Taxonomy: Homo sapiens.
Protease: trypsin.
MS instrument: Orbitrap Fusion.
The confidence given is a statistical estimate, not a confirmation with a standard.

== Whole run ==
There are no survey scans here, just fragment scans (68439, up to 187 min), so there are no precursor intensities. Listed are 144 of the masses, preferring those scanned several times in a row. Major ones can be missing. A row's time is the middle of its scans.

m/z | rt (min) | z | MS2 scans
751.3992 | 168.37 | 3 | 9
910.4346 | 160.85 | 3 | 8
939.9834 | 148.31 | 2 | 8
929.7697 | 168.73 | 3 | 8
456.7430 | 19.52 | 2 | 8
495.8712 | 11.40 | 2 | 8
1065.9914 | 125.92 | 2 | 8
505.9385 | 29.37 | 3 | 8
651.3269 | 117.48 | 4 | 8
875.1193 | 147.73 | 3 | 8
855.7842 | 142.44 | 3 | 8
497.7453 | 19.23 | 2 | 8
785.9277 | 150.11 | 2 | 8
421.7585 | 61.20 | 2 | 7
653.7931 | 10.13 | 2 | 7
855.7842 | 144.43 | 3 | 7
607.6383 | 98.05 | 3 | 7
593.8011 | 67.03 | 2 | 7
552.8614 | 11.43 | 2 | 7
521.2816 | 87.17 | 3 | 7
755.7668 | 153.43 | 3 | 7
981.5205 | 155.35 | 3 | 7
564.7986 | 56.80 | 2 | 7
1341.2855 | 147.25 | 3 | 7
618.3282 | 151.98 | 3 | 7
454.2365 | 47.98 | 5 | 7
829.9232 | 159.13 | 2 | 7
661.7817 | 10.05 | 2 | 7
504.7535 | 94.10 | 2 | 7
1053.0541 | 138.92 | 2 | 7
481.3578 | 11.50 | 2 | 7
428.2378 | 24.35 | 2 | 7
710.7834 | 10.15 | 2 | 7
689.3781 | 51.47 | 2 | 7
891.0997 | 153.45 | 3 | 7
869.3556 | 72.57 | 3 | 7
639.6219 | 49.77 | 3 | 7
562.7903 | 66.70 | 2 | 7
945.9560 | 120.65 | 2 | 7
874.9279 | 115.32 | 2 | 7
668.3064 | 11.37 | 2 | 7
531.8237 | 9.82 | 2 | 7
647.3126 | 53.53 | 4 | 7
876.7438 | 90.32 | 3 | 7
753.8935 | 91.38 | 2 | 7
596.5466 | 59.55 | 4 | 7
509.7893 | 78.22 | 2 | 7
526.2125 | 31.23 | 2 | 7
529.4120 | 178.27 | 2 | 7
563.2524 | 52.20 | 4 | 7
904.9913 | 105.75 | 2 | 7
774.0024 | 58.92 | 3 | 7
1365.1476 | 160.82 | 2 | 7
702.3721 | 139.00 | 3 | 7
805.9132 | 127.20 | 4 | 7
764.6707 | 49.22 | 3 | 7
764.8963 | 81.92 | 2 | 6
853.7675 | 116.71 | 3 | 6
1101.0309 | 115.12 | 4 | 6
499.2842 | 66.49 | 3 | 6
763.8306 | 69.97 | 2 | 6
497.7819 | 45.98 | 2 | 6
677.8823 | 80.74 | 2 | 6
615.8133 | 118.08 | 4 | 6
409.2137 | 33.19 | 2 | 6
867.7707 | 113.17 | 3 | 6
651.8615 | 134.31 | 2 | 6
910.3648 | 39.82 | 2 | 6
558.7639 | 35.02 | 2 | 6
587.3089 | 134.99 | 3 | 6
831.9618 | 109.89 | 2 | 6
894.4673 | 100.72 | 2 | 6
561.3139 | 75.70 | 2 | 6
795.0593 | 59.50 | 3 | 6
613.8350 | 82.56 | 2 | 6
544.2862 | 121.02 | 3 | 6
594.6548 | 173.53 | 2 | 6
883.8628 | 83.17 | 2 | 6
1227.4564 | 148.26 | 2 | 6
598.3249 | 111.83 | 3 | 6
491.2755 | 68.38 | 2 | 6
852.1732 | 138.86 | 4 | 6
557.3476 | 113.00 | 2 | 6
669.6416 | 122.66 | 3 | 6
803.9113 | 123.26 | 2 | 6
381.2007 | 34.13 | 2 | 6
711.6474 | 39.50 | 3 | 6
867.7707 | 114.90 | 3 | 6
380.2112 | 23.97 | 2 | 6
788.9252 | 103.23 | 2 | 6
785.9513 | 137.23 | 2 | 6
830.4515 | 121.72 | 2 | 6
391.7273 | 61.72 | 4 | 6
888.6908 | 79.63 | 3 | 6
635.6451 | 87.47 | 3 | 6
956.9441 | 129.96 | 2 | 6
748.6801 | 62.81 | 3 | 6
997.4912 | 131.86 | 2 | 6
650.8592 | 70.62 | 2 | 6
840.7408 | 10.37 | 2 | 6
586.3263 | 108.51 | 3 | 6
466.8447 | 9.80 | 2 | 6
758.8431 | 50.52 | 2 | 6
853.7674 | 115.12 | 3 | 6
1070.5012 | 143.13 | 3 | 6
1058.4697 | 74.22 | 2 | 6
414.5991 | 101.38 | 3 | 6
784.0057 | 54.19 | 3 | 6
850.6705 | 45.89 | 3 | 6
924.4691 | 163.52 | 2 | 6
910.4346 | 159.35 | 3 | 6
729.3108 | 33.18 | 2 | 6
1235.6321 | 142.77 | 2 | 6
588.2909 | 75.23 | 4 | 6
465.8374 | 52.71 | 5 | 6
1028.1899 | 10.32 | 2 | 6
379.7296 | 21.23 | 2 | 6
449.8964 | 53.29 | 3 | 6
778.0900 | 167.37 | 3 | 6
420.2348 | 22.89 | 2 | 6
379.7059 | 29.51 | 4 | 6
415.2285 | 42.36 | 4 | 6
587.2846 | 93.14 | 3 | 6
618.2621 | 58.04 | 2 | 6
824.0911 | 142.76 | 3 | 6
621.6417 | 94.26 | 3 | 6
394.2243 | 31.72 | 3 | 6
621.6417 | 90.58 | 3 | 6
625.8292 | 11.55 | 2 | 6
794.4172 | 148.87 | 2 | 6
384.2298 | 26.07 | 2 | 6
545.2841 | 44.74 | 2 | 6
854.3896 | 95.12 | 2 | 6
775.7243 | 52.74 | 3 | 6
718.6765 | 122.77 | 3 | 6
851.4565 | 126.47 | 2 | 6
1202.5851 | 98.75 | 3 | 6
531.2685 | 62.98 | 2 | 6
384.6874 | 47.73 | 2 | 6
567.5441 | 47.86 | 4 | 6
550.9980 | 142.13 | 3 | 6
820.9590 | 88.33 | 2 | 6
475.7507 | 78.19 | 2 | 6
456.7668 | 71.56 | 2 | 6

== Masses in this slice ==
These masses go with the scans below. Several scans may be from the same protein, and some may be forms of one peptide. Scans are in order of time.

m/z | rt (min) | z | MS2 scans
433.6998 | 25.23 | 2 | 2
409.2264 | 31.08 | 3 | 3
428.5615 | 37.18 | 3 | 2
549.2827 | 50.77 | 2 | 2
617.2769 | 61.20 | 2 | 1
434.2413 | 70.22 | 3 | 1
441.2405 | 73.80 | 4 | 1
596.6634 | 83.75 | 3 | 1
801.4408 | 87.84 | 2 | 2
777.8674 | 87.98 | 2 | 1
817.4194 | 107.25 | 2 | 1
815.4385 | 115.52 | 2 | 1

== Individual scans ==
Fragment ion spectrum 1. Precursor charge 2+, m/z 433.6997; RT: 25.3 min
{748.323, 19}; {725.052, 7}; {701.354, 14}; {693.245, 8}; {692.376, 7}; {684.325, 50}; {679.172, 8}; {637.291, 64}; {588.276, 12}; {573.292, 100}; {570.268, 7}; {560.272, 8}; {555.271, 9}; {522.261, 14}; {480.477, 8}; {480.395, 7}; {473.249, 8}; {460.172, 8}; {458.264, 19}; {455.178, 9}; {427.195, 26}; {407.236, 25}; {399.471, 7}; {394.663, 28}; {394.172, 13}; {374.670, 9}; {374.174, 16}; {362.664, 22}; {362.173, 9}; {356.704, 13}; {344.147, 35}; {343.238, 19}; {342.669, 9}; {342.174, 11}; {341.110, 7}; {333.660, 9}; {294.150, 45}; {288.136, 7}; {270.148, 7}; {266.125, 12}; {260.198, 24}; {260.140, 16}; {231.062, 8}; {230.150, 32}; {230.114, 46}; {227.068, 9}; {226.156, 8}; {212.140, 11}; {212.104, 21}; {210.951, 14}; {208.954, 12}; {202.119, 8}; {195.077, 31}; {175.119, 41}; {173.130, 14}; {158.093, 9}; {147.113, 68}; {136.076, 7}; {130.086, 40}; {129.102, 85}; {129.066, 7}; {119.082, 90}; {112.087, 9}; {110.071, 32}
Peak assignments: y1 +K at 147.113, y2 +M(ox) at 294.150, y3 +L at 407.236, y4 +D at 522.261, y5 +D at 637.291, b2 +TQ at 230.114, b4 +DD at 460.172, y1-H2O at 129.102, y1-NH3 at 130.086, y2-CH4SO at 230.150, y3-CH4SO at 343.238, y4-CH4SO at 458.264, y5-CH4SO at 573.292, y6-CH4SO at 701.354, y6-NH3 at 748.323, y6-H2O++ at 374.174, y6-NH3++ at 374.670, b2-H2O at 212.104, a2 at 202.119, int DDL at 344.147
Rank 1: TQDDLM(ox)K
Confidence in the match: very high

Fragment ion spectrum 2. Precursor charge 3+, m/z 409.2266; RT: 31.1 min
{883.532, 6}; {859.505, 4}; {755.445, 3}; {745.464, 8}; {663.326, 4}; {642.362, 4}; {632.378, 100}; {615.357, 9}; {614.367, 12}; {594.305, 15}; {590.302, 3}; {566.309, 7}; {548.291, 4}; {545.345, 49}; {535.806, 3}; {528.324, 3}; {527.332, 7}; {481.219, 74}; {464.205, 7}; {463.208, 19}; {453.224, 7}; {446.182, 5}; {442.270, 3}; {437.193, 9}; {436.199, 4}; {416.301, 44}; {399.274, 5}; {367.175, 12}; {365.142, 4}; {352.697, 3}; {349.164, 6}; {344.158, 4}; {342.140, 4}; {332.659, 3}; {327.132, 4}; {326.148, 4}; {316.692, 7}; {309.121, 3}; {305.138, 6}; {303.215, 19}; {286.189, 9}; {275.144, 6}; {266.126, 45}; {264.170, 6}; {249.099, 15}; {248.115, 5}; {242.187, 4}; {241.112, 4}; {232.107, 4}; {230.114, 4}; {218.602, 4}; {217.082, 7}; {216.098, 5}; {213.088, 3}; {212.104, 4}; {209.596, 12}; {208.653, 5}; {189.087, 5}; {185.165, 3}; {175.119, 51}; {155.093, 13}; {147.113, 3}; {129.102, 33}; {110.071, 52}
Peak assignments: y1 +R at 175.119, y2 +K at 303.215, y3 +L at 416.301, y3++ at 208.653, y4 +E at 545.345, y5 +S at 632.378, y5++ at 316.692, y6 +I at 745.464, y7 +N at 859.505, b2 +HQ at 266.126, b3 +T at 367.175, b4 +N at 481.219, b4++ at 241.112, b5 +I at 594.305, y2-NH3 at 286.189, y3-NH3 at 399.274, y4-H2O at 527.332, y4-H2O++ at 264.170, y5-H2O at 614.367, y9-H2O++ at 535.806, b2-H2O at 248.115, b2-NH3 at 249.099, b3-H2O at 349.164, b4-H2O at 463.208, b4-H2O++ at 232.107, b6-H2O at 663.326, b6-NH3++ at 332.659, a4 at 453.224, a5 at 566.309, int SE-CO at 189.087, int QT-H2O at 212.104, int TN at 216.098, int SE at 217.082, int QT at 230.114, int LK at 242.187, int QTN-H2O at 326.148, int QTN at 344.158, imm H at 110.071
Rank 1: HQTNISELKR
Confidence in the match: very high

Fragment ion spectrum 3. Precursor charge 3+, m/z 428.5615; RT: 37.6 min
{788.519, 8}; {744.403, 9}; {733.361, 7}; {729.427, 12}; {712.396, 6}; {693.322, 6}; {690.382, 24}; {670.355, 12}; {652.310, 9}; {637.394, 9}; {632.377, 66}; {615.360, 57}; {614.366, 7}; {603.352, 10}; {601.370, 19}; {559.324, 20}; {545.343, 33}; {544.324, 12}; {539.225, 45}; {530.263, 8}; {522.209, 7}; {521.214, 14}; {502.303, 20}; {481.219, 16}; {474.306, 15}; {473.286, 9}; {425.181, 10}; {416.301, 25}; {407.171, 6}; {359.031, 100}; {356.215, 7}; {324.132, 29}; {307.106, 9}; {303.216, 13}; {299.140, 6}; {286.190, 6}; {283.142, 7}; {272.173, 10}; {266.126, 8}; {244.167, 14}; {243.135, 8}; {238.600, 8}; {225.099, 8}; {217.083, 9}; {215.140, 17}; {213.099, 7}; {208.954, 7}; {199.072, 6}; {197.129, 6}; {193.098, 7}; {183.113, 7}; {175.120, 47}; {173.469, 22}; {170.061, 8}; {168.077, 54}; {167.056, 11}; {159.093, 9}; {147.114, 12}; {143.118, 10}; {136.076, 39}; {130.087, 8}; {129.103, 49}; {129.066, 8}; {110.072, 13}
Peak assignments: none made
Rank 1: no peptide assigned

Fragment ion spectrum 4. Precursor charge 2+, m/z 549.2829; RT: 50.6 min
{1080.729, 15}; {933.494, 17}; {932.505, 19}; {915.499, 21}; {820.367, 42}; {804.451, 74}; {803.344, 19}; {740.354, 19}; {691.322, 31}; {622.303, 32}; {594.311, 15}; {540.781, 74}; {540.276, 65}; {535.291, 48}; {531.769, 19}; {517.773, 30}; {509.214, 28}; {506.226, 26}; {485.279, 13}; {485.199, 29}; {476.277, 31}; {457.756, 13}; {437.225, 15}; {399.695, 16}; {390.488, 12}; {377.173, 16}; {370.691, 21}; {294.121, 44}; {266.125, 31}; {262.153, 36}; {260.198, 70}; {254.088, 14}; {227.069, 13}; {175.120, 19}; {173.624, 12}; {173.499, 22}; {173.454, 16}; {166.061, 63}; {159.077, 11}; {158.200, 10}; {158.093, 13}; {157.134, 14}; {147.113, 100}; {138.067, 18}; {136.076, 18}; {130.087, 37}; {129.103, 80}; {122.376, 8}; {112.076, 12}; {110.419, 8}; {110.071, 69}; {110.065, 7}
Peak assignments: y1 +K at 147.113, y2 +L at 260.198, y4 +SE at 476.277, y7 +TNI at 804.451, y8 +Q at 932.505, b1 +(fo)-H at 166.061, b2 +Q at 294.121, b4 +TN at 509.214, b5 +I at 622.303, y1-H2O at 129.103, y1-NH3 at 130.087, y8-NH3 at 915.499, y8-H2O++ at 457.756, b6-H2O at 691.322, b7-H2O at 820.367, a1 at 138.067, a2 at 266.125, prec-H2O++ at 540.276, prec-NH3++ at 540.781, imm H at 110.071
Rank 1: (fo)-HQTNISELK
Confidence in the match: high

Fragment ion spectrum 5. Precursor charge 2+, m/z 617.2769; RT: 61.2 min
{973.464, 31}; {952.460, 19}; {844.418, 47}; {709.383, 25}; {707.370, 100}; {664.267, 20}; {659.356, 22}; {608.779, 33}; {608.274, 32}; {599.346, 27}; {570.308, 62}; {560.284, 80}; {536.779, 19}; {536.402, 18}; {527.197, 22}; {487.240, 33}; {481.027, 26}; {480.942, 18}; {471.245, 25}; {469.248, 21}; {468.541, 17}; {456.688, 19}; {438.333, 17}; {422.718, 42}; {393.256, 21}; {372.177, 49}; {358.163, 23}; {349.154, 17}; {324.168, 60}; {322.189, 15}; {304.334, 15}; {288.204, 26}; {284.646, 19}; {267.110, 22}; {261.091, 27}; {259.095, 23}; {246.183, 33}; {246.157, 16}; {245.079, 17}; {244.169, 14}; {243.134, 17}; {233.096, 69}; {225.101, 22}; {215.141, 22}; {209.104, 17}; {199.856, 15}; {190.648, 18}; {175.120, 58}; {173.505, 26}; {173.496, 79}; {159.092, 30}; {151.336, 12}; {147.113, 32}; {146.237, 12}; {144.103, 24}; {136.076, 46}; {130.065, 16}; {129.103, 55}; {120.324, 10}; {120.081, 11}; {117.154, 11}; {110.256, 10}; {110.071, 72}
Peak assignments: y1 +R at 175.120, y2 +F at 322.189, y3 +F at 469.248, y4 +T at 570.308, y5 +H at 707.370, y6 +H at 844.418, y6++ at 422.718, y7 +E at 973.464, y7++ at 487.240, y8++ +V at 536.779, b2 +C(cm)V at 261.091, b4 +EH at 527.197, b5 +H at 664.267, b7++ +TF at 456.688, a2 at 233.096, prec-H2O++ at 608.274, prec-NH3++ at 608.779, imm H at 110.071, imm F at 120.081
Rank 1: C(cm)VEHHTFFR
Confidence in the match: very high

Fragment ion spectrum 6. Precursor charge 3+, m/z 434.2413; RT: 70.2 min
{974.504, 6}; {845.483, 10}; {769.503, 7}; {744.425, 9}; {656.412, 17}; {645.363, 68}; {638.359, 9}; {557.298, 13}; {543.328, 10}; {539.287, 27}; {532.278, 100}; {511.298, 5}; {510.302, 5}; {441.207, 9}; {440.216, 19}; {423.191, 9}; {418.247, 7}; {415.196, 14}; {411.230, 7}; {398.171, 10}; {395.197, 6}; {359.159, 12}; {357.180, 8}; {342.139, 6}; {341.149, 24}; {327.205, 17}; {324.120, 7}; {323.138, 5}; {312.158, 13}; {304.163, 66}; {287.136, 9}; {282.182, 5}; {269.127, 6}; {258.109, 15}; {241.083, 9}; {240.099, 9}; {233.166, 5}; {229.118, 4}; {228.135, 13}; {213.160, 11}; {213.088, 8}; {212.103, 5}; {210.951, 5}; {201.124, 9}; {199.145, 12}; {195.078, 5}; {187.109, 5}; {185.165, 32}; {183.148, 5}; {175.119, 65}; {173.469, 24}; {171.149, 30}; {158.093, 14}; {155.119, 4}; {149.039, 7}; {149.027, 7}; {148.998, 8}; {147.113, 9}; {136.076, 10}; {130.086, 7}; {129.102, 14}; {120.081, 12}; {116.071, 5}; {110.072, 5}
Peak assignments: y1 +R at 175.119, y2 +E at 304.163, y4 +VE at 532.278, y5 +L at 645.363, y6 +V at 744.425, y7 +T at 845.483, y8 +E at 974.504, b2 +VV at 199.145, b3 +Q at 327.205, b5 +ET at 557.298, y1-NH3 at 158.093, y2-NH3 at 287.136, y3-H2O at 415.196, b5-H2O at 539.287, b6-H2O at 638.359, a2 at 171.149, int VL-CO at 185.165, int TV at 201.124, int VL at 213.160, int VQ at 228.135, int VE at 229.118, int QE-H2O at 240.099, int QE at 258.109, int QET-H2O at 341.149, int VQE at 357.180, int QET at 359.159
Rank 1: VVQETVLVEER
Confidence in the match: very high

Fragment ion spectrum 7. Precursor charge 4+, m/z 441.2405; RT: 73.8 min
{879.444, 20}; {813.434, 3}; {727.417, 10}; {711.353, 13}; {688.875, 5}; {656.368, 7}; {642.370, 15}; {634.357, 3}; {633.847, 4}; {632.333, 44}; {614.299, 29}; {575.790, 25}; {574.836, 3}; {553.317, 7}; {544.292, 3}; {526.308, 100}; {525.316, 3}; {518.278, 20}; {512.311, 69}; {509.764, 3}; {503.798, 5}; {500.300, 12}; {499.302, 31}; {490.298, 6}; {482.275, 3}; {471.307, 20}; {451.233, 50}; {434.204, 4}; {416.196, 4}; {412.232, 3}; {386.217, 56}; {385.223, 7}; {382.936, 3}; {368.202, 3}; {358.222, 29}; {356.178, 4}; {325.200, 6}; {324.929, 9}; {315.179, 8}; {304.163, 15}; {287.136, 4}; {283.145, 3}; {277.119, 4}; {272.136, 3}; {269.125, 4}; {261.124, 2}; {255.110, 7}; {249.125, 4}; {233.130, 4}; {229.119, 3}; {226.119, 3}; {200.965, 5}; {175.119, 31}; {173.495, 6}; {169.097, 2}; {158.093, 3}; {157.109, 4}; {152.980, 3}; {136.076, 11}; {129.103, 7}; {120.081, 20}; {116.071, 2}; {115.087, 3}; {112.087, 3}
Peak assignments: y1 +R at 175.119, y2 +E at 304.163, y3 +F at 451.233, y3++ at 226.119, y4 +Y at 614.299, y5 +P at 711.353, y5++ at 356.178, y7 +PA at 879.444, y8++ +R at 518.278, y9++ +D at 575.790, y10++ +I at 632.333, y11++ +L at 688.875, b3 +RAS at 315.179, b3++ at 158.093, b4 +A at 386.217, b5 +L at 499.302, b7 +ID at 727.417, b10++ +RPA at 526.308, b11++ +P at 574.836, b12++ +Y at 656.368, y1-H2O at 157.109, y2-NH3 at 287.136, y3-NH3 at 434.204, y8-NH3++ at 509.764, b5-NH3 at 482.275, a4 at 358.222, a5 at 471.307, int PA at 169.097, int ID at 229.119, int PY-CO at 233.130, int FE-CO at 249.125, int PY at 261.124, int DR at 272.136, int FE at 277.119, int RPA at 325.200, int IDR at 385.223, imm R-NH3 at 112.087, imm F at 120.081, imm Y at 136.076
Rank 1: RASALIDRPAPYFER
Confidence in the match: very high

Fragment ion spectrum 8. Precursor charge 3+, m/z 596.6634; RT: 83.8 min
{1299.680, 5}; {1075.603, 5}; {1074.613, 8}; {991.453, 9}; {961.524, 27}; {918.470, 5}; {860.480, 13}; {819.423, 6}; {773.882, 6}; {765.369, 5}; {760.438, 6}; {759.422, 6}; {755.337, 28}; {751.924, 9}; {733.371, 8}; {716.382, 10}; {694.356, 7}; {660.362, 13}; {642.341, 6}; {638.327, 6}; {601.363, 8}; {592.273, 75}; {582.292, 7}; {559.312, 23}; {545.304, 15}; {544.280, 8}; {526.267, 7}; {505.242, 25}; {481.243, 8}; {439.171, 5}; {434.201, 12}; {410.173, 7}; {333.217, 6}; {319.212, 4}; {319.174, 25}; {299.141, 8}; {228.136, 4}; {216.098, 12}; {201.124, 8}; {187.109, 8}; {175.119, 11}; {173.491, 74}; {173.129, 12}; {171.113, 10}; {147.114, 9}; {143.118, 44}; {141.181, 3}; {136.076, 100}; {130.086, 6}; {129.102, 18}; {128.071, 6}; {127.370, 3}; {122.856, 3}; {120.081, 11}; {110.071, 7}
Peak assignments: y1 +K at 147.114, y2 +K(cm) at 333.217, y4 +PE at 559.312, y5 +T at 660.362, y6 +V at 759.422, y7 +T at 860.480, y8 +T at 961.524, y9 +I at 1074.613, b2 +GI at 171.113, y1-H2O at 129.102, y1-NH3 at 130.086, y5-H2O at 642.341, a2 at 143.118
Rank 1: GISQTNLITTVTPEK(cm)K
Confidence in the match: moderate

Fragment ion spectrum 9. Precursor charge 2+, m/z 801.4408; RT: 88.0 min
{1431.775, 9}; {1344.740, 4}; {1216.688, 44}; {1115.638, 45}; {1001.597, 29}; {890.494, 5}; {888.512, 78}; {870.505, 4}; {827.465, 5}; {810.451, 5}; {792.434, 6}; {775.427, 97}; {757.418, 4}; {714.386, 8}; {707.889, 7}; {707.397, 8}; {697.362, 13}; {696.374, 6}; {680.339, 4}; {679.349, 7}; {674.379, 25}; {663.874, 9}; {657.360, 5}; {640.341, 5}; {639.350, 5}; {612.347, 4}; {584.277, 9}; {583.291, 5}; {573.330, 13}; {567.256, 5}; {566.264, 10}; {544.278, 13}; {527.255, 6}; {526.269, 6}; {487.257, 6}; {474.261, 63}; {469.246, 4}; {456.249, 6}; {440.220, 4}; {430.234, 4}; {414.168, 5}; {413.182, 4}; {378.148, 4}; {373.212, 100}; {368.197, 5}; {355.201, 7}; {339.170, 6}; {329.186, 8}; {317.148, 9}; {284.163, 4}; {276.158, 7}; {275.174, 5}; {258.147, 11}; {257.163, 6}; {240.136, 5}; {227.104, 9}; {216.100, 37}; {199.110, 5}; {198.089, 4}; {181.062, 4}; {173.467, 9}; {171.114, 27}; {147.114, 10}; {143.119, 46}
Peak assignments: y1 +K at 147.114, y2 +E at 276.158, y3 +P at 373.212, y4 +T at 474.261, y5 +V at 573.330, y6 +T at 674.379, y7 +T at 775.427, y8 +I at 888.512, y9 +L at 1001.597, y10 +N at 1115.638, y11 +T at 1216.688, y12 +Q at 1344.740, y13 +S at 1431.775, b2 +GI at 171.114, b3 +S at 258.147, b5 +QT at 487.257, b7 +NL at 714.386, b8 +I at 827.465, y3-H2O at 355.201, y4-H2O at 456.249, y7-H2O at 757.418, y8-H2O at 870.505, y12-H2O++ at 663.874, y13-H2O++ at 707.397, y13-NH3++ at 707.889, b3-H2O at 240.136, b4-H2O at 368.197, b5-H2O at 469.246, b6-H2O at 583.291, b6-NH3 at 584.277, b7-H2O at 696.374, b7-NH3 at 697.362, b8-NH3 at 810.451, a2 at 143.119, prec-H2O++ at 792.434, int SQ-H2O at 198.089, int TP at 199.110, int SQ at 216.100, int PE at 227.104, int SQT at 317.148, int ISQ at 329.186, int ISQT at 430.234
Rank 1: GISQTNLITTVTPEK
Confidence in the match: very high

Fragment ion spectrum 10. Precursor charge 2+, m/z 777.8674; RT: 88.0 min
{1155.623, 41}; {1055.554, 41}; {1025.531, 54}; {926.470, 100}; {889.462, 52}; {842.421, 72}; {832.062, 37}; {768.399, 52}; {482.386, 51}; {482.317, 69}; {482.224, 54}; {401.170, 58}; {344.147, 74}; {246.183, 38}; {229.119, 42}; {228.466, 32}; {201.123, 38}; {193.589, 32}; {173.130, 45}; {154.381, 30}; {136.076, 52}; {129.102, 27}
Peak assignments: y7 at 768.399, y9 +GT at 926.470, y10 +V at 1025.531, b2 +(fo)-SL at 229.119, b3 +D at 344.147, b4 +G at 401.170, y1-H2O at 129.102, a2 at 201.123, imm Y at 136.076
Rank 1: (fo)-SLDGEVGTGQYATTK
Confidence in the match: very low
Not ruled out: S(fo)LDGEVGTGQYATTK (very low)
These differ only in where the modification sits.

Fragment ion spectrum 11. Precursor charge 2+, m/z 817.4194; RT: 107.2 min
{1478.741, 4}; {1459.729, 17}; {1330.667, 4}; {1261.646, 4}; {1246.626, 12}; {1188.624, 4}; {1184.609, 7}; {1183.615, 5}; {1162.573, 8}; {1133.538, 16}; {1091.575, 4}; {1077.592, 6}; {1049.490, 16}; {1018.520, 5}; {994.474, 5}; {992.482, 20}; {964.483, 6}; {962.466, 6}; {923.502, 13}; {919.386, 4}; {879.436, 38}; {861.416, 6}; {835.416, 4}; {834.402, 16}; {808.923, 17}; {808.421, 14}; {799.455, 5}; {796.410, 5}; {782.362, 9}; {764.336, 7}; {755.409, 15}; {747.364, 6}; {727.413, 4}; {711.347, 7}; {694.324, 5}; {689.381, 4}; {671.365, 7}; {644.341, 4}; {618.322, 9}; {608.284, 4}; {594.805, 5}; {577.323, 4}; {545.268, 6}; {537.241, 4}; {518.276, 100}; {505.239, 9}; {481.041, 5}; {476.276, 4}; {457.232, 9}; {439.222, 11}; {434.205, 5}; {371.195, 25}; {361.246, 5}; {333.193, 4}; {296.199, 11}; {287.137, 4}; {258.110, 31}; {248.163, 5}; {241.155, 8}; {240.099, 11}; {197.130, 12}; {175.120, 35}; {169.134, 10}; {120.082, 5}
Relative to scan 7, this peptide measures about 128.11 Da lighter. Recurring here: that scan's y1, y5, y7 and y8++. Moved by the same mass: that scan's b4 to 258.110 (b3 here), b5 to 371.195 (b4 here).
Peak assignments: y1 +R at 175.120, y5 at 711.347, y7 +PA at 879.436, y8++ +R at 518.276, b3 +(fo)-ASA at 258.110, b4 +L at 371.195, b7 +IDR at 755.409, b9 +PA at 923.502, b11 +PY at 1183.615, b13 +FE at 1459.729, y2-NH3 at 287.137, y3-NH3 at 434.205, y5-NH3 at 694.324, y8-NH3 at 1018.520, y9-NH3 at 1133.538, y10-NH3 at 1246.626, b3-H2O at 240.099, a7 at 727.413, prec-H2O++ at 808.421, int PYFE at 537.241, imm F at 120.082, prec-H2O++ M+1 at 808.923
Rank 1: (fo)-ASALIDRPAPYFER
Confidence in the match: moderate
Not ruled out: AS(fo)ALIDRPAPYFER (very low)
These differ only in where the modification sits.

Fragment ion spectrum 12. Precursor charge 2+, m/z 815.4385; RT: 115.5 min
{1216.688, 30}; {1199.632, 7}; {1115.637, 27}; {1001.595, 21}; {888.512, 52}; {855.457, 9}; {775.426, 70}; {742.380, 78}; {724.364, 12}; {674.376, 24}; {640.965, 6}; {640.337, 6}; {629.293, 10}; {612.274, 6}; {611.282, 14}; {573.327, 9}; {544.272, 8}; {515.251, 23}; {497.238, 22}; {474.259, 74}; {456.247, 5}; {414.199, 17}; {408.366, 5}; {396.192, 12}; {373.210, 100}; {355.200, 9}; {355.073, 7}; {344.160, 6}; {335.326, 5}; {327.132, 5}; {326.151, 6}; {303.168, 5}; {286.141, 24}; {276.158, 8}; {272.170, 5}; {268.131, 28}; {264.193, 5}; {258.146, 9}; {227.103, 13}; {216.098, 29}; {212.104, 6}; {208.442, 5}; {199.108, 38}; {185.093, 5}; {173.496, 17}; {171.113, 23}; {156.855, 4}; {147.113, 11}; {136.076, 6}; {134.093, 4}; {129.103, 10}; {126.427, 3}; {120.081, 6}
Relative to scan 9, the neutral mass is about 28.00 Da heavier. The peaks in common include scan 9's y4, y5, y6, y7, y8, y9, y10 and y11. Moved by the same mass: that scan's b2 to 199.108, b3 to 286.141, b5 to 515.251, b7 to 742.380, b8 to 855.457.
Peak assignments: y1 +K at 147.113, y2 +E at 276.158, y3 +P at 373.210, y4 +T at 474.259, y5 +V at 573.327, y6 +T at 674.376, y7 +T at 775.426, y8 +I at 888.512, y9 +L at 1001.595, y10 +N at 1115.637, y11 +T at 1216.688, b2 +(fo)-GI at 199.108, b3 +S at 286.141, b4 +Q at 414.199, b5 +T at 515.251, b6 +N at 629.293, b7 +L at 742.380, b8 +I at 855.457, y1-H2O at 129.103, y3-H2O at 355.200, y4-H2O at 456.247, b3-H2O at 268.131, b4-H2O at 396.192, b5-H2O at 497.238, b6-H2O at 611.282, b6-NH3 at 612.274, b7-H2O at 724.364, a2 at 171.113, a3 at 258.146, int SQ at 216.098, int PE at 227.103, int QTN at 344.160
Rank 1: (fo)-GISQTNLITTVTPEK
Confidence in the match: high

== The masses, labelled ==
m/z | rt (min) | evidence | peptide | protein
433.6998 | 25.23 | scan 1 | TQDDLM(ox)K | EPB41L3
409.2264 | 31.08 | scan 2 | HQTNISELKR | EPB41L3
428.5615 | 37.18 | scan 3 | no label | -
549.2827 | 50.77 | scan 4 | (fo)-HQTNISELK | EPB41L3
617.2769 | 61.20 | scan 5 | C(cm)VEHHTFFR | EPB41L3 (or a close relative)
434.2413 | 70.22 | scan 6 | VVQETVLVEER | EPB41L3
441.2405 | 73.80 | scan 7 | RASALIDRPAPYFER | EPB41L3
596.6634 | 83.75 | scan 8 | GISQTNLITTVTPEK(cm)K (uncertain) | EPB41L3, if the peptide is right
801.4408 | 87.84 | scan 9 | GISQTNLITTVTPEK | EPB41L3
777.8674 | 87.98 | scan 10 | (fo)-SLDGEVGTGQYATTK (only a guess) | EPB41L3, if the peptide is right
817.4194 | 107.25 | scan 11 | (fo)-ASALIDRPAPYFER (site uncertain) | EPB41L3
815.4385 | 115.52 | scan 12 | (fo)-GISQTNLITTVTPEK | EPB41L3

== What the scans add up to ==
- Scans 1, 2, 4, 5, 6, 7, 9, 11 and 12: 8 peptides of Band 4.1-like protein 3 (EPB41L3, Q9Y2J2). These scans cover residues 380-388, 418-432, 458-472, 724-740 and 851-861 of its 1087 residues. 1 of the peptides could also come from a close relative. Scans 8 and 10 may belong here too.